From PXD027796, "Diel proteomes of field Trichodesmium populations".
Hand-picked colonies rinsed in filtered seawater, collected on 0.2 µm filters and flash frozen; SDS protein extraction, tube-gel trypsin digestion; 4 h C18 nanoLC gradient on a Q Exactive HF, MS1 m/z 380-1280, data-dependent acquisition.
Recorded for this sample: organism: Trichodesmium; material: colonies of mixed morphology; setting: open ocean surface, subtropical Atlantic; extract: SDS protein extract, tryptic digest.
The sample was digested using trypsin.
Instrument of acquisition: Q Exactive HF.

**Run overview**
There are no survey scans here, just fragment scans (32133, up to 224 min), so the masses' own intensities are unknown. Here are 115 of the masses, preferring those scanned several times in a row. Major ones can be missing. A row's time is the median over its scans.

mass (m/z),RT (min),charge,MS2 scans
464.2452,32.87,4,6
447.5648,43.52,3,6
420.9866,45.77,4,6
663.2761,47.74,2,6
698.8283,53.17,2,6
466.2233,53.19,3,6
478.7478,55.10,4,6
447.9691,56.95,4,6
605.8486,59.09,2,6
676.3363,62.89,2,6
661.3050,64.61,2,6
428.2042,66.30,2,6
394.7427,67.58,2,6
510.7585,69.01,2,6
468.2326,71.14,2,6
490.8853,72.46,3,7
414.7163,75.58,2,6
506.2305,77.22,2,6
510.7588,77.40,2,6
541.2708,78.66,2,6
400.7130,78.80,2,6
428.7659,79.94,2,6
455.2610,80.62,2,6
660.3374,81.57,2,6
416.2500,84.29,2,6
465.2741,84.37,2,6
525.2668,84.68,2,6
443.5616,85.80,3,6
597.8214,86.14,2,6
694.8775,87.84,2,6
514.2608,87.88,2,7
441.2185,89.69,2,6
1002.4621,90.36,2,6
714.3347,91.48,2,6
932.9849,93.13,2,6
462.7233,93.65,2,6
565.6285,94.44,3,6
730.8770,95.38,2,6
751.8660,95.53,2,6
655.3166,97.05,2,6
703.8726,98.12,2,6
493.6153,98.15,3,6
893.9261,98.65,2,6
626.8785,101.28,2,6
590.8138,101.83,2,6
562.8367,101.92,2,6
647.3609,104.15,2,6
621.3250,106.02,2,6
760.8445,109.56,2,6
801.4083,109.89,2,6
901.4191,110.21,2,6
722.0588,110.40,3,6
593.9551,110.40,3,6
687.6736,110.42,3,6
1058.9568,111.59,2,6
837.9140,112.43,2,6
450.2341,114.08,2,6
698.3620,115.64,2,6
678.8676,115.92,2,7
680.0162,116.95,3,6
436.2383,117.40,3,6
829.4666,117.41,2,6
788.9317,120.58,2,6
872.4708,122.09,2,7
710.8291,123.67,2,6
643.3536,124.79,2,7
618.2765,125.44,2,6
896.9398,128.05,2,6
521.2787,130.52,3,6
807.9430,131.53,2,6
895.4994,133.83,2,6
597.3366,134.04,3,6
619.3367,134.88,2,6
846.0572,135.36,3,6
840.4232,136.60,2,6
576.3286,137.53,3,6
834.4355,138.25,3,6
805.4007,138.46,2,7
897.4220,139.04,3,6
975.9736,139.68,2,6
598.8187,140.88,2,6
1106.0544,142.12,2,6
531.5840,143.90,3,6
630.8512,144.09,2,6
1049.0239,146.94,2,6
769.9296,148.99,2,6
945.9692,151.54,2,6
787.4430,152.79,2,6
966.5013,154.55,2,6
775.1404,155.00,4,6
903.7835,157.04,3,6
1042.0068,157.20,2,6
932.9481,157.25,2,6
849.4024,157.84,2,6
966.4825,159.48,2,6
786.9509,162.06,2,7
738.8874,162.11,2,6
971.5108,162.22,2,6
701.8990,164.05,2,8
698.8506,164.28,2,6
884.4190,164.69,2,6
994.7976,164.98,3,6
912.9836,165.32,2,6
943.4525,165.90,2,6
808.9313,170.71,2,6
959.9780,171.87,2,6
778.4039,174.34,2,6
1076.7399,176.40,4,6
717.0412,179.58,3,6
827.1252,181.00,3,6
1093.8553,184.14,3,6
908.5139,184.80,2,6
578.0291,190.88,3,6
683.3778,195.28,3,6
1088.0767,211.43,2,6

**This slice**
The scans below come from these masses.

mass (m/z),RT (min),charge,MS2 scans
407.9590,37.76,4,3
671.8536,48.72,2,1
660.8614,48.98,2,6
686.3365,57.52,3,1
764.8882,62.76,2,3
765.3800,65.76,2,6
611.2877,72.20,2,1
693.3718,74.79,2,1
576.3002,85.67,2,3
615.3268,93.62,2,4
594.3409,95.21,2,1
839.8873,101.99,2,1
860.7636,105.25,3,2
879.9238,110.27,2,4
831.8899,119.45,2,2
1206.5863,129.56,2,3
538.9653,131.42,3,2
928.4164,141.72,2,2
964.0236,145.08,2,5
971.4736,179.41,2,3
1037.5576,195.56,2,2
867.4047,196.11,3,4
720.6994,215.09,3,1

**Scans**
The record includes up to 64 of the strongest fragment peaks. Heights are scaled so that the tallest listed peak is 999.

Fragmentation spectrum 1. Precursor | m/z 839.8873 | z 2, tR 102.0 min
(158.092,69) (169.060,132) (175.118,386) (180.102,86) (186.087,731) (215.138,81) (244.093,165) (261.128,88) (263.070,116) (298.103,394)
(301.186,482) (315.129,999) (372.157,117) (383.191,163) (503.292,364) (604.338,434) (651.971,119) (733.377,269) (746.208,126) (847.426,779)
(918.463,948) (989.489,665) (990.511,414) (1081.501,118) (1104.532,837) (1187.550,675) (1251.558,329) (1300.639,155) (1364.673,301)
Possible identities:
1. ANELM[Oxidation]DAANETGSAIR | 0.99
Annotated peaks: 158.092 is a2 | 169.060 is b2-NH3 | 175.118 is y1 | 186.087 is b2 | 244.093 is internal-NE | 261.128 is internal-LM[Oxidation] | 263.070 is internal-M[Oxidation]D | 298.103 is b3-NH3 | 315.129 is b3 | 503.292 is y5 | 604.338 is y6 | 733.377 is y7 | 847.426 is y8 | 918.463 is y9 | 989.489 is y10 | 1104.532 is y11 | 1251.558 is y12 | 1300.639 is y13-CH4SO

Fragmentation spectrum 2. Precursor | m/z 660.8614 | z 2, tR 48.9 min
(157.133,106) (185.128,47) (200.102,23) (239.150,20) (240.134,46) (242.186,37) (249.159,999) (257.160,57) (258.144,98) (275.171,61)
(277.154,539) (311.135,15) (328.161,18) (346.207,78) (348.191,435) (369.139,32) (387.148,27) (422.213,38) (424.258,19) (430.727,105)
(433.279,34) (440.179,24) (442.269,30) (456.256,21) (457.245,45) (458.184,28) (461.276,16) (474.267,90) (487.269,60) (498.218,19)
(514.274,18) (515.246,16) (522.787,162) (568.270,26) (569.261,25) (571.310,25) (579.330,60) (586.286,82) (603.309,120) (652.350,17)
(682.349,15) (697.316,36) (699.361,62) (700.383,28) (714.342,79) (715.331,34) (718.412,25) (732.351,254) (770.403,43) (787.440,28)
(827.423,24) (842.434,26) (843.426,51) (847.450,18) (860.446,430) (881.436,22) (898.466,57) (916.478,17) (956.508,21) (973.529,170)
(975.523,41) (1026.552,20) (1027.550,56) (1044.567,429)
Possible identities:
1. YIAIKEEQAQK | 0.99
Annotated peaks: 157.133 is internal-IA-CO | 185.128 is internal-IA | 200.102 is internal-QA | 242.186 is internal-IK | 249.159 is a2 | 257.160 is y2-H2O | 258.144 is y2-NH3 | 275.171 is y2 | 277.154 is b2 | 328.161 is internal-QAQ | 346.207 is y3 | 348.191 is b3 | 369.139 is internal-EEQ-H2O | 387.148 is internal-EEQ | 422.213 is y7-NH3^2 | 430.727 is y7^2 | 433.279 is a4 | 442.269 is internal-AIKE | 456.256 is y4-H2O | 457.245 is y4-NH3 | 458.184 is internal-EEQA | 461.276 is b4 | 474.267 is y4 | 487.269 is y8^2 | 514.274 is y9-NH3^2 | 515.246 is internal-KEEQ | 522.787 is y9^2 | 579.330 is y10^2 | 586.286 is y5-NH3 | 603.309 is y5 | 652.350 is precursor-NH3^2 | 714.342 is y6-H2O | 715.331 is y6-NH3 | 718.412 is b6 | 732.351 is y6 | 842.434 is y7-H2O | 843.426 is y7-NH3 | 847.450 is b7 | 860.446 is y7 | 956.508 is y8-NH3 | 973.529 is y8 | 1026.552 is y9-H2O | 1027.550 is y9-NH3 | 1044.567 is y9

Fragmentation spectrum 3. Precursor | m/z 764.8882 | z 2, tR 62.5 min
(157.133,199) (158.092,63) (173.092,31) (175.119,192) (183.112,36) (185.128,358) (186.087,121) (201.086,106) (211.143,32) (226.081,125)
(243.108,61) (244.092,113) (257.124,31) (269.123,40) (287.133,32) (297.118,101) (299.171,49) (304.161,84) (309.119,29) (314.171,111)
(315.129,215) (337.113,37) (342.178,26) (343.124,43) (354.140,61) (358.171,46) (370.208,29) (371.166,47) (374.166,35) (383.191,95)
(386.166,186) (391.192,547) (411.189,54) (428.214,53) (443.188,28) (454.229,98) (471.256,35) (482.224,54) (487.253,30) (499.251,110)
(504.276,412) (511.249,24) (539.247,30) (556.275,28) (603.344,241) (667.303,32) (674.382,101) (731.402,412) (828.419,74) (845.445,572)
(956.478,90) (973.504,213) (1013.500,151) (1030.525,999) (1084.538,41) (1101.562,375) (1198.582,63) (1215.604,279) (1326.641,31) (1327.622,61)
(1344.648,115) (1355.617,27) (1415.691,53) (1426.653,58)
Possible identities:
1. IAENAGQNGAVISER | 0.99
Annotated peaks: 157.133 is a2 | 158.092 is y1-NH3 | 173.092 is internal-AE-CO | 175.119 is y1 | 185.128 is b2 | 186.087 is internal-NA | 201.086 is internal-AE | 226.081 is internal-EN-H2O | 243.108 is internal-QN | 244.092 is internal-EN | 257.124 is internal-AGQ | 287.133 is y2-NH3 | 297.118 is internal-AEN-H2O | 304.161 is y2 | 314.171 is b3 | 315.129 is internal-AEN | 342.178 is internal-NGAV | 371.166 is internal-NAGQ | 374.166 is y3-NH3 | 386.166 is internal-AENA | 391.192 is y3 | 411.189 is b4-NH3 | 428.214 is b4 | 471.256 is a5 | 482.224 is b5-NH3 | 487.253 is y9^2 | 499.251 is b5 | 504.276 is y4 | 539.247 is b6-NH3 | 556.275 is b6 | 603.344 is y5 | 667.303 is b7-NH3 | 674.382 is y6 | 731.402 is y7 | 828.419 is y8-NH3 | 845.445 is y8 | 956.478 is y9-NH3 | 973.504 is y9 | 1013.500 is y10-NH3 | 1030.525 is y10 | 1084.538 is y11-NH3 | 1101.562 is y11 | 1198.582 is y12-NH3 | 1215.604 is y12 | 1326.641 is y13-H2O | 1327.622 is y13-NH3 | 1344.648 is y13 | 1415.691 is y14

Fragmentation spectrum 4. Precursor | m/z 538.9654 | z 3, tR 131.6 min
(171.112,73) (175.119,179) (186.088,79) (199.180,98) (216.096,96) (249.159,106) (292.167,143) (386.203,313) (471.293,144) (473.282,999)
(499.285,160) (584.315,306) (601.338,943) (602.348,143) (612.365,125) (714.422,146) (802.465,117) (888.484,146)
Possible identities:
1. IGSQIIDSSLQGQLR | 0.99
Annotated peaks: 171.112 is b2 | 175.119 is y1 | 186.088 is internal-QG | 216.096 is internal-SQ | 386.203 is b4 | 471.293 is a5 | 473.282 is y4 | 499.285 is b5 | 584.315 is y5-NH3 | 601.338 is y5 | 612.365 is b6 | 714.422 is y6 | 888.484 is y8

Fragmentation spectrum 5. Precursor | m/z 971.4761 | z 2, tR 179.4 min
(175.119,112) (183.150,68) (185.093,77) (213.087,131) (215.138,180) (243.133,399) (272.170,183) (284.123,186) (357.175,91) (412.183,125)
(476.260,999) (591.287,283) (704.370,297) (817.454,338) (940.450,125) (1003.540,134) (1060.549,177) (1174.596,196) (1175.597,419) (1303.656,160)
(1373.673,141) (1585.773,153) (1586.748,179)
Possible identities:
1. LENPNAQN[Deamidated]GWILDGFPR | 0.50
2. LENPN[Deamidated]AQNGWILDGFPR | 0.30
3. LENPNAQ[Deamidated]NGWILDGFPR | 0.15
Localization is not certain.
Annotated peaks for the leading candidate: 175.119 is y1 | 215.138 is a2 | 243.133 is b2 | 272.170 is y2 | 357.175 is b3 | 476.260 is y4 | 591.287 is y5 | 704.370 is y6 | 817.454 is y7 | 1003.540 is y8 | 1060.549 is y9 | 1175.597 is y10 | 1303.656 is y11 | 1585.773 is y14

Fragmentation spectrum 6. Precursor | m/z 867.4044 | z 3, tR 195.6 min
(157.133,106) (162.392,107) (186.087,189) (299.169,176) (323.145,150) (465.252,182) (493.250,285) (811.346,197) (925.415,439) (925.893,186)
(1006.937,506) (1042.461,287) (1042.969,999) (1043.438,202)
Possible identities:
1. ANHGITGQGATEANNYIDYAINALS, carrying a sodium ion in place of a proton (+21.982 Da) at an undetermined site | 0.40
2. none of these | 0.60
Annotated peaks: 186.087 is b2 | 299.169 is internal-AIN | 323.145 is b3 | 465.252 is a5 | 493.250 is b5 | 811.346 is b16^2 | 1006.937 is b19^2 | 1042.461 is b20^2

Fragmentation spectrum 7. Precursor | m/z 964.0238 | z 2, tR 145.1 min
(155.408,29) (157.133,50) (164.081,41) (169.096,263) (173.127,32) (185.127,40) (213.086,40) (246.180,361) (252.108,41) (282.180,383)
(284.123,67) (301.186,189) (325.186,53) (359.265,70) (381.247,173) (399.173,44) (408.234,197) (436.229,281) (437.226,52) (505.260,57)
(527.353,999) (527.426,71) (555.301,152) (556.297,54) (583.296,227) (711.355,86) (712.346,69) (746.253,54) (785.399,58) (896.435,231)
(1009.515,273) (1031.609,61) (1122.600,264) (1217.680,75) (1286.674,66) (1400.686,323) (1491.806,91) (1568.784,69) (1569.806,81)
Possible identities:
1. ALGGHFQGQLIYDPAIVK | 0.99
Annotated peaks: 157.133 is a2 | 169.096 is internal-PA | 185.127 is b2 | 213.086 is internal-DP | 246.180 is y2 | 252.108 is internal-GGH | 282.180 is internal-PAI | 284.123 is internal-DPA | 359.265 is y3 | 381.247 is internal-PAIV | 399.173 is internal-GGHF | 408.234 is a5 | 436.229 is b5 | 505.260 is b10^2 | 527.353 is y5 | 555.301 is a6 | 583.296 is b6 | 711.355 is b7 | 896.435 is b9 | 1009.515 is b10 | 1031.609 is y9 | 1122.600 is b11 | 1400.686 is b13 | 1491.806 is y13 | 1568.784 is b15

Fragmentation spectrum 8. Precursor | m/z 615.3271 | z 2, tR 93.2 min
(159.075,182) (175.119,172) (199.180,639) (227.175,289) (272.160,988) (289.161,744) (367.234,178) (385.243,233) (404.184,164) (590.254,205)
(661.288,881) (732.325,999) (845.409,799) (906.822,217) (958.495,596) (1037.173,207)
Possible identities:
1. SAIILAAADDNR | 0.99
Annotated peaks: 159.075 is b2 | 175.119 is y1 | 199.180 is internal-II-CO | 227.175 is internal-II | 272.160 is b3 | 289.161 is y2 | 367.234 is b4-H2O | 385.243 is b4 | 404.184 is y3 | 590.254 is y5 | 661.288 is y6 | 732.325 is y7 | 845.409 is y8 | 958.495 is y9

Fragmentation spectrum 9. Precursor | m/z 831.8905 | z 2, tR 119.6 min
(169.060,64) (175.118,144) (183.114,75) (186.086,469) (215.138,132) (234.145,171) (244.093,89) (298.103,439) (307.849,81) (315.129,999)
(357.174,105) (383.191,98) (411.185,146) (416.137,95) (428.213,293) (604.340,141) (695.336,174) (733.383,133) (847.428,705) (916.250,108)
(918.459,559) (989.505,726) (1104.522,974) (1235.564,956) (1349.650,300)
Against scan 1, this peptide measures about 15.99 Da lighter. Recurring here: scan 1's b3, y1, y6, y7, y8, y9, y10 and y11. Moved by the same mass: scan 1's y12 to 1235.564.
Possible identities:
1. ANELMDAANETGSAIR | 0.99
Annotated peaks: 169.060 is b2-NH3 | 175.118 is y1 | 186.086 is b2 | 244.093 is internal-NE | 298.103 is b3-NH3 | 315.129 is b3 | 357.174 is internal-NEL | 411.185 is b4-NH3 | 428.213 is b4 | 604.340 is y6 | 733.383 is y7 | 847.428 is y8 | 918.459 is y9 | 989.505 is y10 | 1104.522 is y11 | 1235.564 is y12

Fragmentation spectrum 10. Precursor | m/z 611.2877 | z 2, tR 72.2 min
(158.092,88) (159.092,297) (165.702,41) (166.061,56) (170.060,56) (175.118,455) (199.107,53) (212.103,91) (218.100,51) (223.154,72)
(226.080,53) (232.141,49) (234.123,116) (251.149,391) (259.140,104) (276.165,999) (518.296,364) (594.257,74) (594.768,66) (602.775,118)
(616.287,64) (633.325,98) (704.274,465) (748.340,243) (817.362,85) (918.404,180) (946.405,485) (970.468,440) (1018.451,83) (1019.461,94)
Possible identities:
1. WMRDDLETR | 0.99
Annotated peaks: 158.092 is y1-NH3 | 159.092 is imm(W) | 175.118 is y1 | 259.140 is y2-NH3 | 276.165 is y2 | 518.296 is y4 | 602.775 is precursor-NH3^2 | 616.287 is y5-NH3 | 633.325 is y5 | 704.274 is b5 | 748.340 is y6 | 817.362 is b6 | 918.404 is a7 | 946.405 is b7 | 1018.451 is y8-NH3 | 1019.461 is y8-NH3 M+1

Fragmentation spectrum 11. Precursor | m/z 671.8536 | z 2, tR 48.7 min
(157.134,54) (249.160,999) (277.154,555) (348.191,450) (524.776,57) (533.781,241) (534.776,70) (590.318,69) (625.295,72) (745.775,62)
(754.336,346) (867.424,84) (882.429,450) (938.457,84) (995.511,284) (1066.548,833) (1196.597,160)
Compared with scan 2, the neutral mass is about 21.98 Da heavier. The peaks in common include that scan's b2 and b3. Moved by the same mass: scan 2's y5 to 625.295, y6 to 754.336, y7 to 882.429, y8 to 995.511, y9 to 1066.548.
Possible identities:
1. YIAIKEEQAQK, carrying a sodium ion in place of a proton (+21.982 Da) at an undetermined site | 0.90
Annotated peaks: 249.160 is a2 | 277.154 is b2 | 348.191 is b3 | 524.776 is y9-H2O^2 | 533.781 is y9^2 | 534.776 is b9^2 | 590.318 is y10^2 | 625.295 is y5 | 754.336 is y6 | 882.429 is y7 | 995.511 is y8 | 1066.548 is y9 | 1196.597 is b10

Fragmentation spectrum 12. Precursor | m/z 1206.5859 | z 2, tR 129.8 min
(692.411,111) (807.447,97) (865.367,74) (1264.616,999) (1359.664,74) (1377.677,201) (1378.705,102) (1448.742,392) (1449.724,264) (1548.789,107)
Possible identities:
1. WDSLGEYLALACSLEDIGNKSK | 0.60
2. none of these | 0.40
Annotated peaks: 1264.616 is y12 | 1377.677 is y13 | 1448.742 is y14

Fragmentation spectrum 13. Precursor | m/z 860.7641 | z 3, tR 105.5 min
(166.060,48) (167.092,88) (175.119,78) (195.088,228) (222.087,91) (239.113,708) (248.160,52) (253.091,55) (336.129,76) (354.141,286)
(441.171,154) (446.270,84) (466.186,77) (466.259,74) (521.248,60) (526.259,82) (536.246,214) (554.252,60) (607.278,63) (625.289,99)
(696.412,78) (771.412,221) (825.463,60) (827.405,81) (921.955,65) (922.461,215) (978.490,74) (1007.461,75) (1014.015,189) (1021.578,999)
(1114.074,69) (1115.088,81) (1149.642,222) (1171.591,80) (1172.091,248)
Possible identities:
1. THDSIALGEDGPTHQPVEHIASLR | 0.99
Annotated peaks: 175.119 is y1 | 239.113 is b2 | 253.091 is internal-HD | 336.129 is b3-H2O | 354.141 is b3 | 441.171 is b4 | 446.270 is y4 | 526.259 is a5 | 536.246 is b5-H2O | 554.252 is b5 | 607.278 is b6-H2O | 625.289 is b6 | 696.412 is y6 | 771.412 is y14^2 | 825.463 is y7 | 921.955 is y17^2 | 978.490 is y18^2 | 1014.015 is y19^2 | 1021.578 is y9 | 1114.074 is y21^2 | 1149.642 is y10 | 1171.591 is y22^2

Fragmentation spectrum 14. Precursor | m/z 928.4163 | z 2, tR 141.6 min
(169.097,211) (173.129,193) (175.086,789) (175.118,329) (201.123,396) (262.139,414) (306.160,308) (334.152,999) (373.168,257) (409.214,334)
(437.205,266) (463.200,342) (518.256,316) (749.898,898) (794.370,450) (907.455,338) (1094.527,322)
Possible identities:
1. FWEYHDALFEQQDK | 0.90
Annotated peaks: 262.139 is y2 | 306.160 is a2 | 334.152 is b2 | 373.168 is y3-NH3 | 463.200 is b3 | 518.256 is y4 | 794.370 is y6 | 907.455 is y7

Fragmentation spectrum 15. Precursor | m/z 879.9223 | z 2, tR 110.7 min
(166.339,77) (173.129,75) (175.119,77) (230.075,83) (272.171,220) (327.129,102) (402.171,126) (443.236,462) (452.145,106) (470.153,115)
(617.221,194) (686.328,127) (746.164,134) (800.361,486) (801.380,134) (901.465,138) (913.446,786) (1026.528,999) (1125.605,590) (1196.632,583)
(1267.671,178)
Possible identities:
1. FDDNAAVIINQDGNPR | 0.98
Annotated peaks: 175.119 is y1 | 230.075 is internal-DN | 272.171 is y2 | 443.236 is y4 | 617.221 is b6-NH3 | 800.361 is y7 | 913.446 is y8 | 1026.528 is y9 | 1125.605 is y10 | 1196.632 is y11 | 1267.671 is y12

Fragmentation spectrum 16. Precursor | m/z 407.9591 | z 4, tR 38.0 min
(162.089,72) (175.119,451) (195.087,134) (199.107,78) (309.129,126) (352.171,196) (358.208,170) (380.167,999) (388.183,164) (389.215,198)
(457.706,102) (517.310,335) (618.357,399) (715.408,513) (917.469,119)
Possible identities:
1. HGGGAFSGKDPTKVDR | 0.99
Annotated peaks: 175.119 is y1 | 195.087 is b2 | 199.107 is internal-PT | 309.129 is b4 | 352.171 is a5 | 358.208 is y6^2 | 380.167 is b5 | 388.183 is internal-SGKD | 389.215 is y3 | 457.706 is b10^2 | 517.310 is y4 | 618.357 is y5 | 715.408 is y6

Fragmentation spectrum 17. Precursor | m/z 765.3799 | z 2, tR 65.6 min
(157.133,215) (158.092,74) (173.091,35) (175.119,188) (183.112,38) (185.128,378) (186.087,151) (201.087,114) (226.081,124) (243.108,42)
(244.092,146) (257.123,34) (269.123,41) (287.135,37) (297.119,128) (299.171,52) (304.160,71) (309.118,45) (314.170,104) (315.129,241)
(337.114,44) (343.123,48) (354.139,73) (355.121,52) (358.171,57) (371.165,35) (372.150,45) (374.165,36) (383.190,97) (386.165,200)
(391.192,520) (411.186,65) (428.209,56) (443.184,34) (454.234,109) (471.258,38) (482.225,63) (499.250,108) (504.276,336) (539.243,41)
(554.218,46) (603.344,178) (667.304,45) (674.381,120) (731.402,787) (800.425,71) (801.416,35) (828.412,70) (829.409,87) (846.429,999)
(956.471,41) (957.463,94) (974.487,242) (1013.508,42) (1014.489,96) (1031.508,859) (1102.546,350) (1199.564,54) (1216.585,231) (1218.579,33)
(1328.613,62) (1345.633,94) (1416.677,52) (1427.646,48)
Against scan 3, the neutral mass is about 0.98 Da heavier. Recurring here: that scan's b5, y1, y2, y3, y4, y5, y6 and y7. Shifted by that mass: scan 3's y8 to 846.429, y9 to 974.487, y10 to 1031.508, y11 to 1102.546, y12 to 1216.585.
Possible identities:
1. IAENAGQN[Deamidated]GAVISER | 0.99
Annotated peaks: 157.133 is a2 | 158.092 is y1-NH3 | 173.091 is internal-AE-CO | 175.119 is y1 | 185.128 is b2 | 186.087 is internal-NA | 201.087 is internal-AE | 226.081 is internal-EN-H2O | 243.108 is internal-NAG | 244.092 is internal-EN | 257.123 is internal-AGQ | 287.135 is y2-NH3 | 297.119 is internal-AEN-H2O | 304.160 is y2 | 314.170 is b3 | 315.129 is internal-AEN | 371.165 is internal-NAGQ | 372.150 is internal-ENAG | 374.165 is y3-NH3 | 386.165 is internal-AENA | 391.192 is y3 | 411.186 is b4-NH3 | 428.209 is b4 | 471.258 is a5 | 482.225 is b5-NH3 | 499.250 is b5 | 504.276 is y4 | 539.243 is b6-NH3 | 603.344 is y5 | 667.304 is b7-NH3 | 674.381 is y6 | 731.402 is y7 | 828.412 is y8-H2O | 829.409 is y8-NH3 | 846.429 is y8 | 956.471 is y9-H2O | 957.463 is y9-NH3 | 974.487 is y9 | 1014.489 is y10-NH3 | 1031.508 is y10 | 1102.546 is y11 | 1199.564 is y12-NH3 | 1216.585 is y12 | 1328.613 is y13-NH3 | 1345.633 is y13 | 1416.677 is y14

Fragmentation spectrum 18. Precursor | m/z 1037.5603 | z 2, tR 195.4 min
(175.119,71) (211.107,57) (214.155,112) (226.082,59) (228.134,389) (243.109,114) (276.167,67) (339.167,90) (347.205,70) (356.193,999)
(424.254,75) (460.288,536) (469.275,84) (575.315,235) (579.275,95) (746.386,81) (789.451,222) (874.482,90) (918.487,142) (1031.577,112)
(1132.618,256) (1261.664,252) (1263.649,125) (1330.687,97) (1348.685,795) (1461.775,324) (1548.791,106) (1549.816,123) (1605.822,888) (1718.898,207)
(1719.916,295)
Possible identities:
1. LNQIGSLSETLETIDLATR | 0.90
Annotated peaks: 175.119 is y1 | 211.107 is b2-NH3 | 228.134 is b2 | 243.109 is internal-NQ | 276.167 is y2 | 339.167 is b3-NH3 | 347.205 is y3 | 356.193 is b3 | 460.288 is y4 | 469.275 is b4 | 575.315 is y5 | 789.451 is y7 | 918.487 is y8 | 1031.577 is y9 | 1132.618 is y10 | 1261.664 is y11 | 1330.687 is y12-H2O | 1348.685 is y12 | 1461.775 is y13 | 1548.791 is y14 | 1605.822 is y15 | 1718.898 is y16

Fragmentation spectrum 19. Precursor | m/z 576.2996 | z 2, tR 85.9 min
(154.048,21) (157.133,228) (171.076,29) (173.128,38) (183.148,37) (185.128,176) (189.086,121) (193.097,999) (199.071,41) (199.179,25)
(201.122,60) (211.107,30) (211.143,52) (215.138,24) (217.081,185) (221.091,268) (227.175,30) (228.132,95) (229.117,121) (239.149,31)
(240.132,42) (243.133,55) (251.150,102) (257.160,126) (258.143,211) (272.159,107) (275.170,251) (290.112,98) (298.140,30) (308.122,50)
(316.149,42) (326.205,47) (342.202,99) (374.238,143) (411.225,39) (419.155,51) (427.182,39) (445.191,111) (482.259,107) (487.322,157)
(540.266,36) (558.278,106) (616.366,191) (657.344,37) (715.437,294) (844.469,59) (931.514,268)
Possible identities:
1. GYSEVELVQK | 0.99
Annotated peaks: 189.086 is internal-SE-CO | 193.097 is a2 | 199.071 is internal-SE-H2O | 201.122 is internal-EV-CO | 211.107 is internal-EV-H2O | 215.138 is internal-EL-CO | 217.081 is internal-SE | 221.091 is b2 | 228.132 is internal-VQ | 229.117 is internal-EV | 243.133 is internal-EL | 257.160 is y2-H2O | 258.143 is y2-NH3 | 275.170 is y2 | 290.112 is b3-H2O | 298.140 is internal-SEV-H2O | 308.122 is b3 | 316.149 is internal-SEV | 342.202 is internal-VEL | 374.238 is y3 | 419.155 is b4-H2O | 445.191 is internal-SEVE | 487.322 is y4 | 616.366 is y5 | 715.437 is y6 | 844.469 is y7 | 931.514 is y8

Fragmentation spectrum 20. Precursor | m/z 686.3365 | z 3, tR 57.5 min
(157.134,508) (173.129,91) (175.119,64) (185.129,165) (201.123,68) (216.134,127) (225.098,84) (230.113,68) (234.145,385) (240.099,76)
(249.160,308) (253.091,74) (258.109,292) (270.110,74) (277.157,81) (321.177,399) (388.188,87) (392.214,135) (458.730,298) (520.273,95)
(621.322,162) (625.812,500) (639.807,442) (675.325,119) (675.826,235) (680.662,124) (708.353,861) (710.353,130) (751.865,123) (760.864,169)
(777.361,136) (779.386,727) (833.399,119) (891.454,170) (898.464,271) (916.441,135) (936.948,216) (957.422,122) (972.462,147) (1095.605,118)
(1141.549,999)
Possible identities: no confident match

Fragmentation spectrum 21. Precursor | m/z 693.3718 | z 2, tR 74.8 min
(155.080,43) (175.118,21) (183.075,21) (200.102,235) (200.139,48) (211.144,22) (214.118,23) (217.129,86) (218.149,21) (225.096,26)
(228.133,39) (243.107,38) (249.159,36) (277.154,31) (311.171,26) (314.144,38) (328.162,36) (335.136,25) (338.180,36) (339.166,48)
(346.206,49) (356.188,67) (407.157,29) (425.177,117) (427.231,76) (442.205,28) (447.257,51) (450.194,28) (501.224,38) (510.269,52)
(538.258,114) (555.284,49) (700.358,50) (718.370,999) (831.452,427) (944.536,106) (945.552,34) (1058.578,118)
Possible identities:
1. GAAQNIIPSSTGAAK | 0.99
Annotated peaks: 200.102 is b3 | 200.139 is y2-H2O | 211.144 is internal-IP | 218.149 is y2 | 228.133 is internal-NI | 243.107 is internal-QN | 314.144 is internal-AQN | 328.162 is b4 | 346.206 is y4 | 356.188 is internal-QNI | 425.177 is b5-NH3 | 427.231 is internal-AQNI | 442.205 is b5 | 447.257 is y5 | 538.258 is b6-NH3 | 555.284 is b6 | 700.358 is y8-H2O | 718.370 is y8 | 831.452 is y9 | 944.536 is y10 | 1058.578 is y11

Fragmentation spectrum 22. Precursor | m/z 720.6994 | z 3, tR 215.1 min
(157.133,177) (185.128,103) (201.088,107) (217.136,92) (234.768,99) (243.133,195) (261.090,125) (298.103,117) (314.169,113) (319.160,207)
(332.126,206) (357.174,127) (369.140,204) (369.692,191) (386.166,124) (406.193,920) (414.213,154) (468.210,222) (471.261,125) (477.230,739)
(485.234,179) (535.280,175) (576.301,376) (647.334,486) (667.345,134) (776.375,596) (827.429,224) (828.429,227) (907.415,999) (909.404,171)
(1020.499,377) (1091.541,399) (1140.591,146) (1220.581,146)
Possible identities:
1. QADAVLSAALEAIMEAVASGDK | 0.99
Annotated peaks: 157.133 is internal-AL-CO | 185.128 is internal-AL | 201.088 is internal-EA | 243.133 is internal-LE | 261.090 is internal-ME | 298.103 is b3-NH3 | 314.169 is internal-ALE | 319.160 is y3 | 332.126 is internal-MEA | 357.174 is internal-ADAV | 369.140 is b4-NH3 | 386.166 is b4 | 406.193 is y4 | 468.210 is b5-NH3 | 477.230 is y5 | 485.234 is b5 | 576.301 is y6 | 647.334 is y7 | 776.375 is y8 | 827.429 is b9 | 828.429 is b9 M+1 | 907.415 is y9 | 1020.499 is y10 | 1091.541 is y11 | 1140.591 is b12 | 1220.581 is y12

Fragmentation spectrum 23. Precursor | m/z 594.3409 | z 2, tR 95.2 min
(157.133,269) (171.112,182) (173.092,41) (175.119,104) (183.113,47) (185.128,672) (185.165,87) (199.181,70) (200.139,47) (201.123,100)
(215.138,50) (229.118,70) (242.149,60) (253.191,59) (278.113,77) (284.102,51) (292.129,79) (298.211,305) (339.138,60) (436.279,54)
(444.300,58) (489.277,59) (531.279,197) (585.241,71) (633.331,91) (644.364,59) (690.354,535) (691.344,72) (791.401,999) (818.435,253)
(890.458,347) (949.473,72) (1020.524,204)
Possible identities:
1. IALVTGGSSGIGR | 0.99
Annotated peaks: 157.133 is a2 | 171.112 is internal-GI | 175.119 is y1 | 183.113 is internal-VT-H2O | 185.128 is b2 | 201.123 is internal-VT | 298.211 is b3 | 489.277 is y5 | 633.331 is y7 | 690.354 is y8 | 791.401 is y9

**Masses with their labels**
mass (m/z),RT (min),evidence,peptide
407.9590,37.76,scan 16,HGGGAFSGKDPTKVDR
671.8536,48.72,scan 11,YIAIKEEQAQK with a sodium ion in place of a proton (+21.982 Da) (unlocalised)
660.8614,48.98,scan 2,YIAIKEEQAQK
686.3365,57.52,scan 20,no label
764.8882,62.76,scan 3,IAENAGQNGAVISER
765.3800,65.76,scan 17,IAENAGQN[Deamidated]GAVISER
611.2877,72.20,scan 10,WMRDDLETR
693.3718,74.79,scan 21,GAAQNIIPSSTGAAK
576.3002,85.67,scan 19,GYSEVELVQK
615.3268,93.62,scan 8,SAIILAAADDNR
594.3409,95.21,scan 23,IALVTGGSSGIGR
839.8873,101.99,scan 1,ANELM[Oxidation]DAANETGSAIR
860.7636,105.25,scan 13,THDSIALGEDGPTHQPVEHIASLR
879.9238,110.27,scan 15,FDDNAAVIINQDGNPR
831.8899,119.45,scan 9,ANELMDAANETGSAIR
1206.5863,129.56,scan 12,WDSLGEYLALACSLEDIGNKSK (uncertain)
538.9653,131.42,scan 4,IGSQIIDSSLQGQLR
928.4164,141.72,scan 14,FWEYHDALFEQQDK
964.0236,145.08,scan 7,ALGGHFQGQLIYDPAIVK
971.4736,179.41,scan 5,LENPNAQN[Deamidated]GWILDGFPR (site uncertain)
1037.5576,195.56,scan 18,LNQIGSLSETLETIDLATR
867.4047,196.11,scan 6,ANHGITGQGATEANNYIDYAINALS with a sodium ion in place of a proton (+21.982 Da); the site is not settled (only a guess)
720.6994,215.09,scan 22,QADAVLSAALEAIMEAVASGDK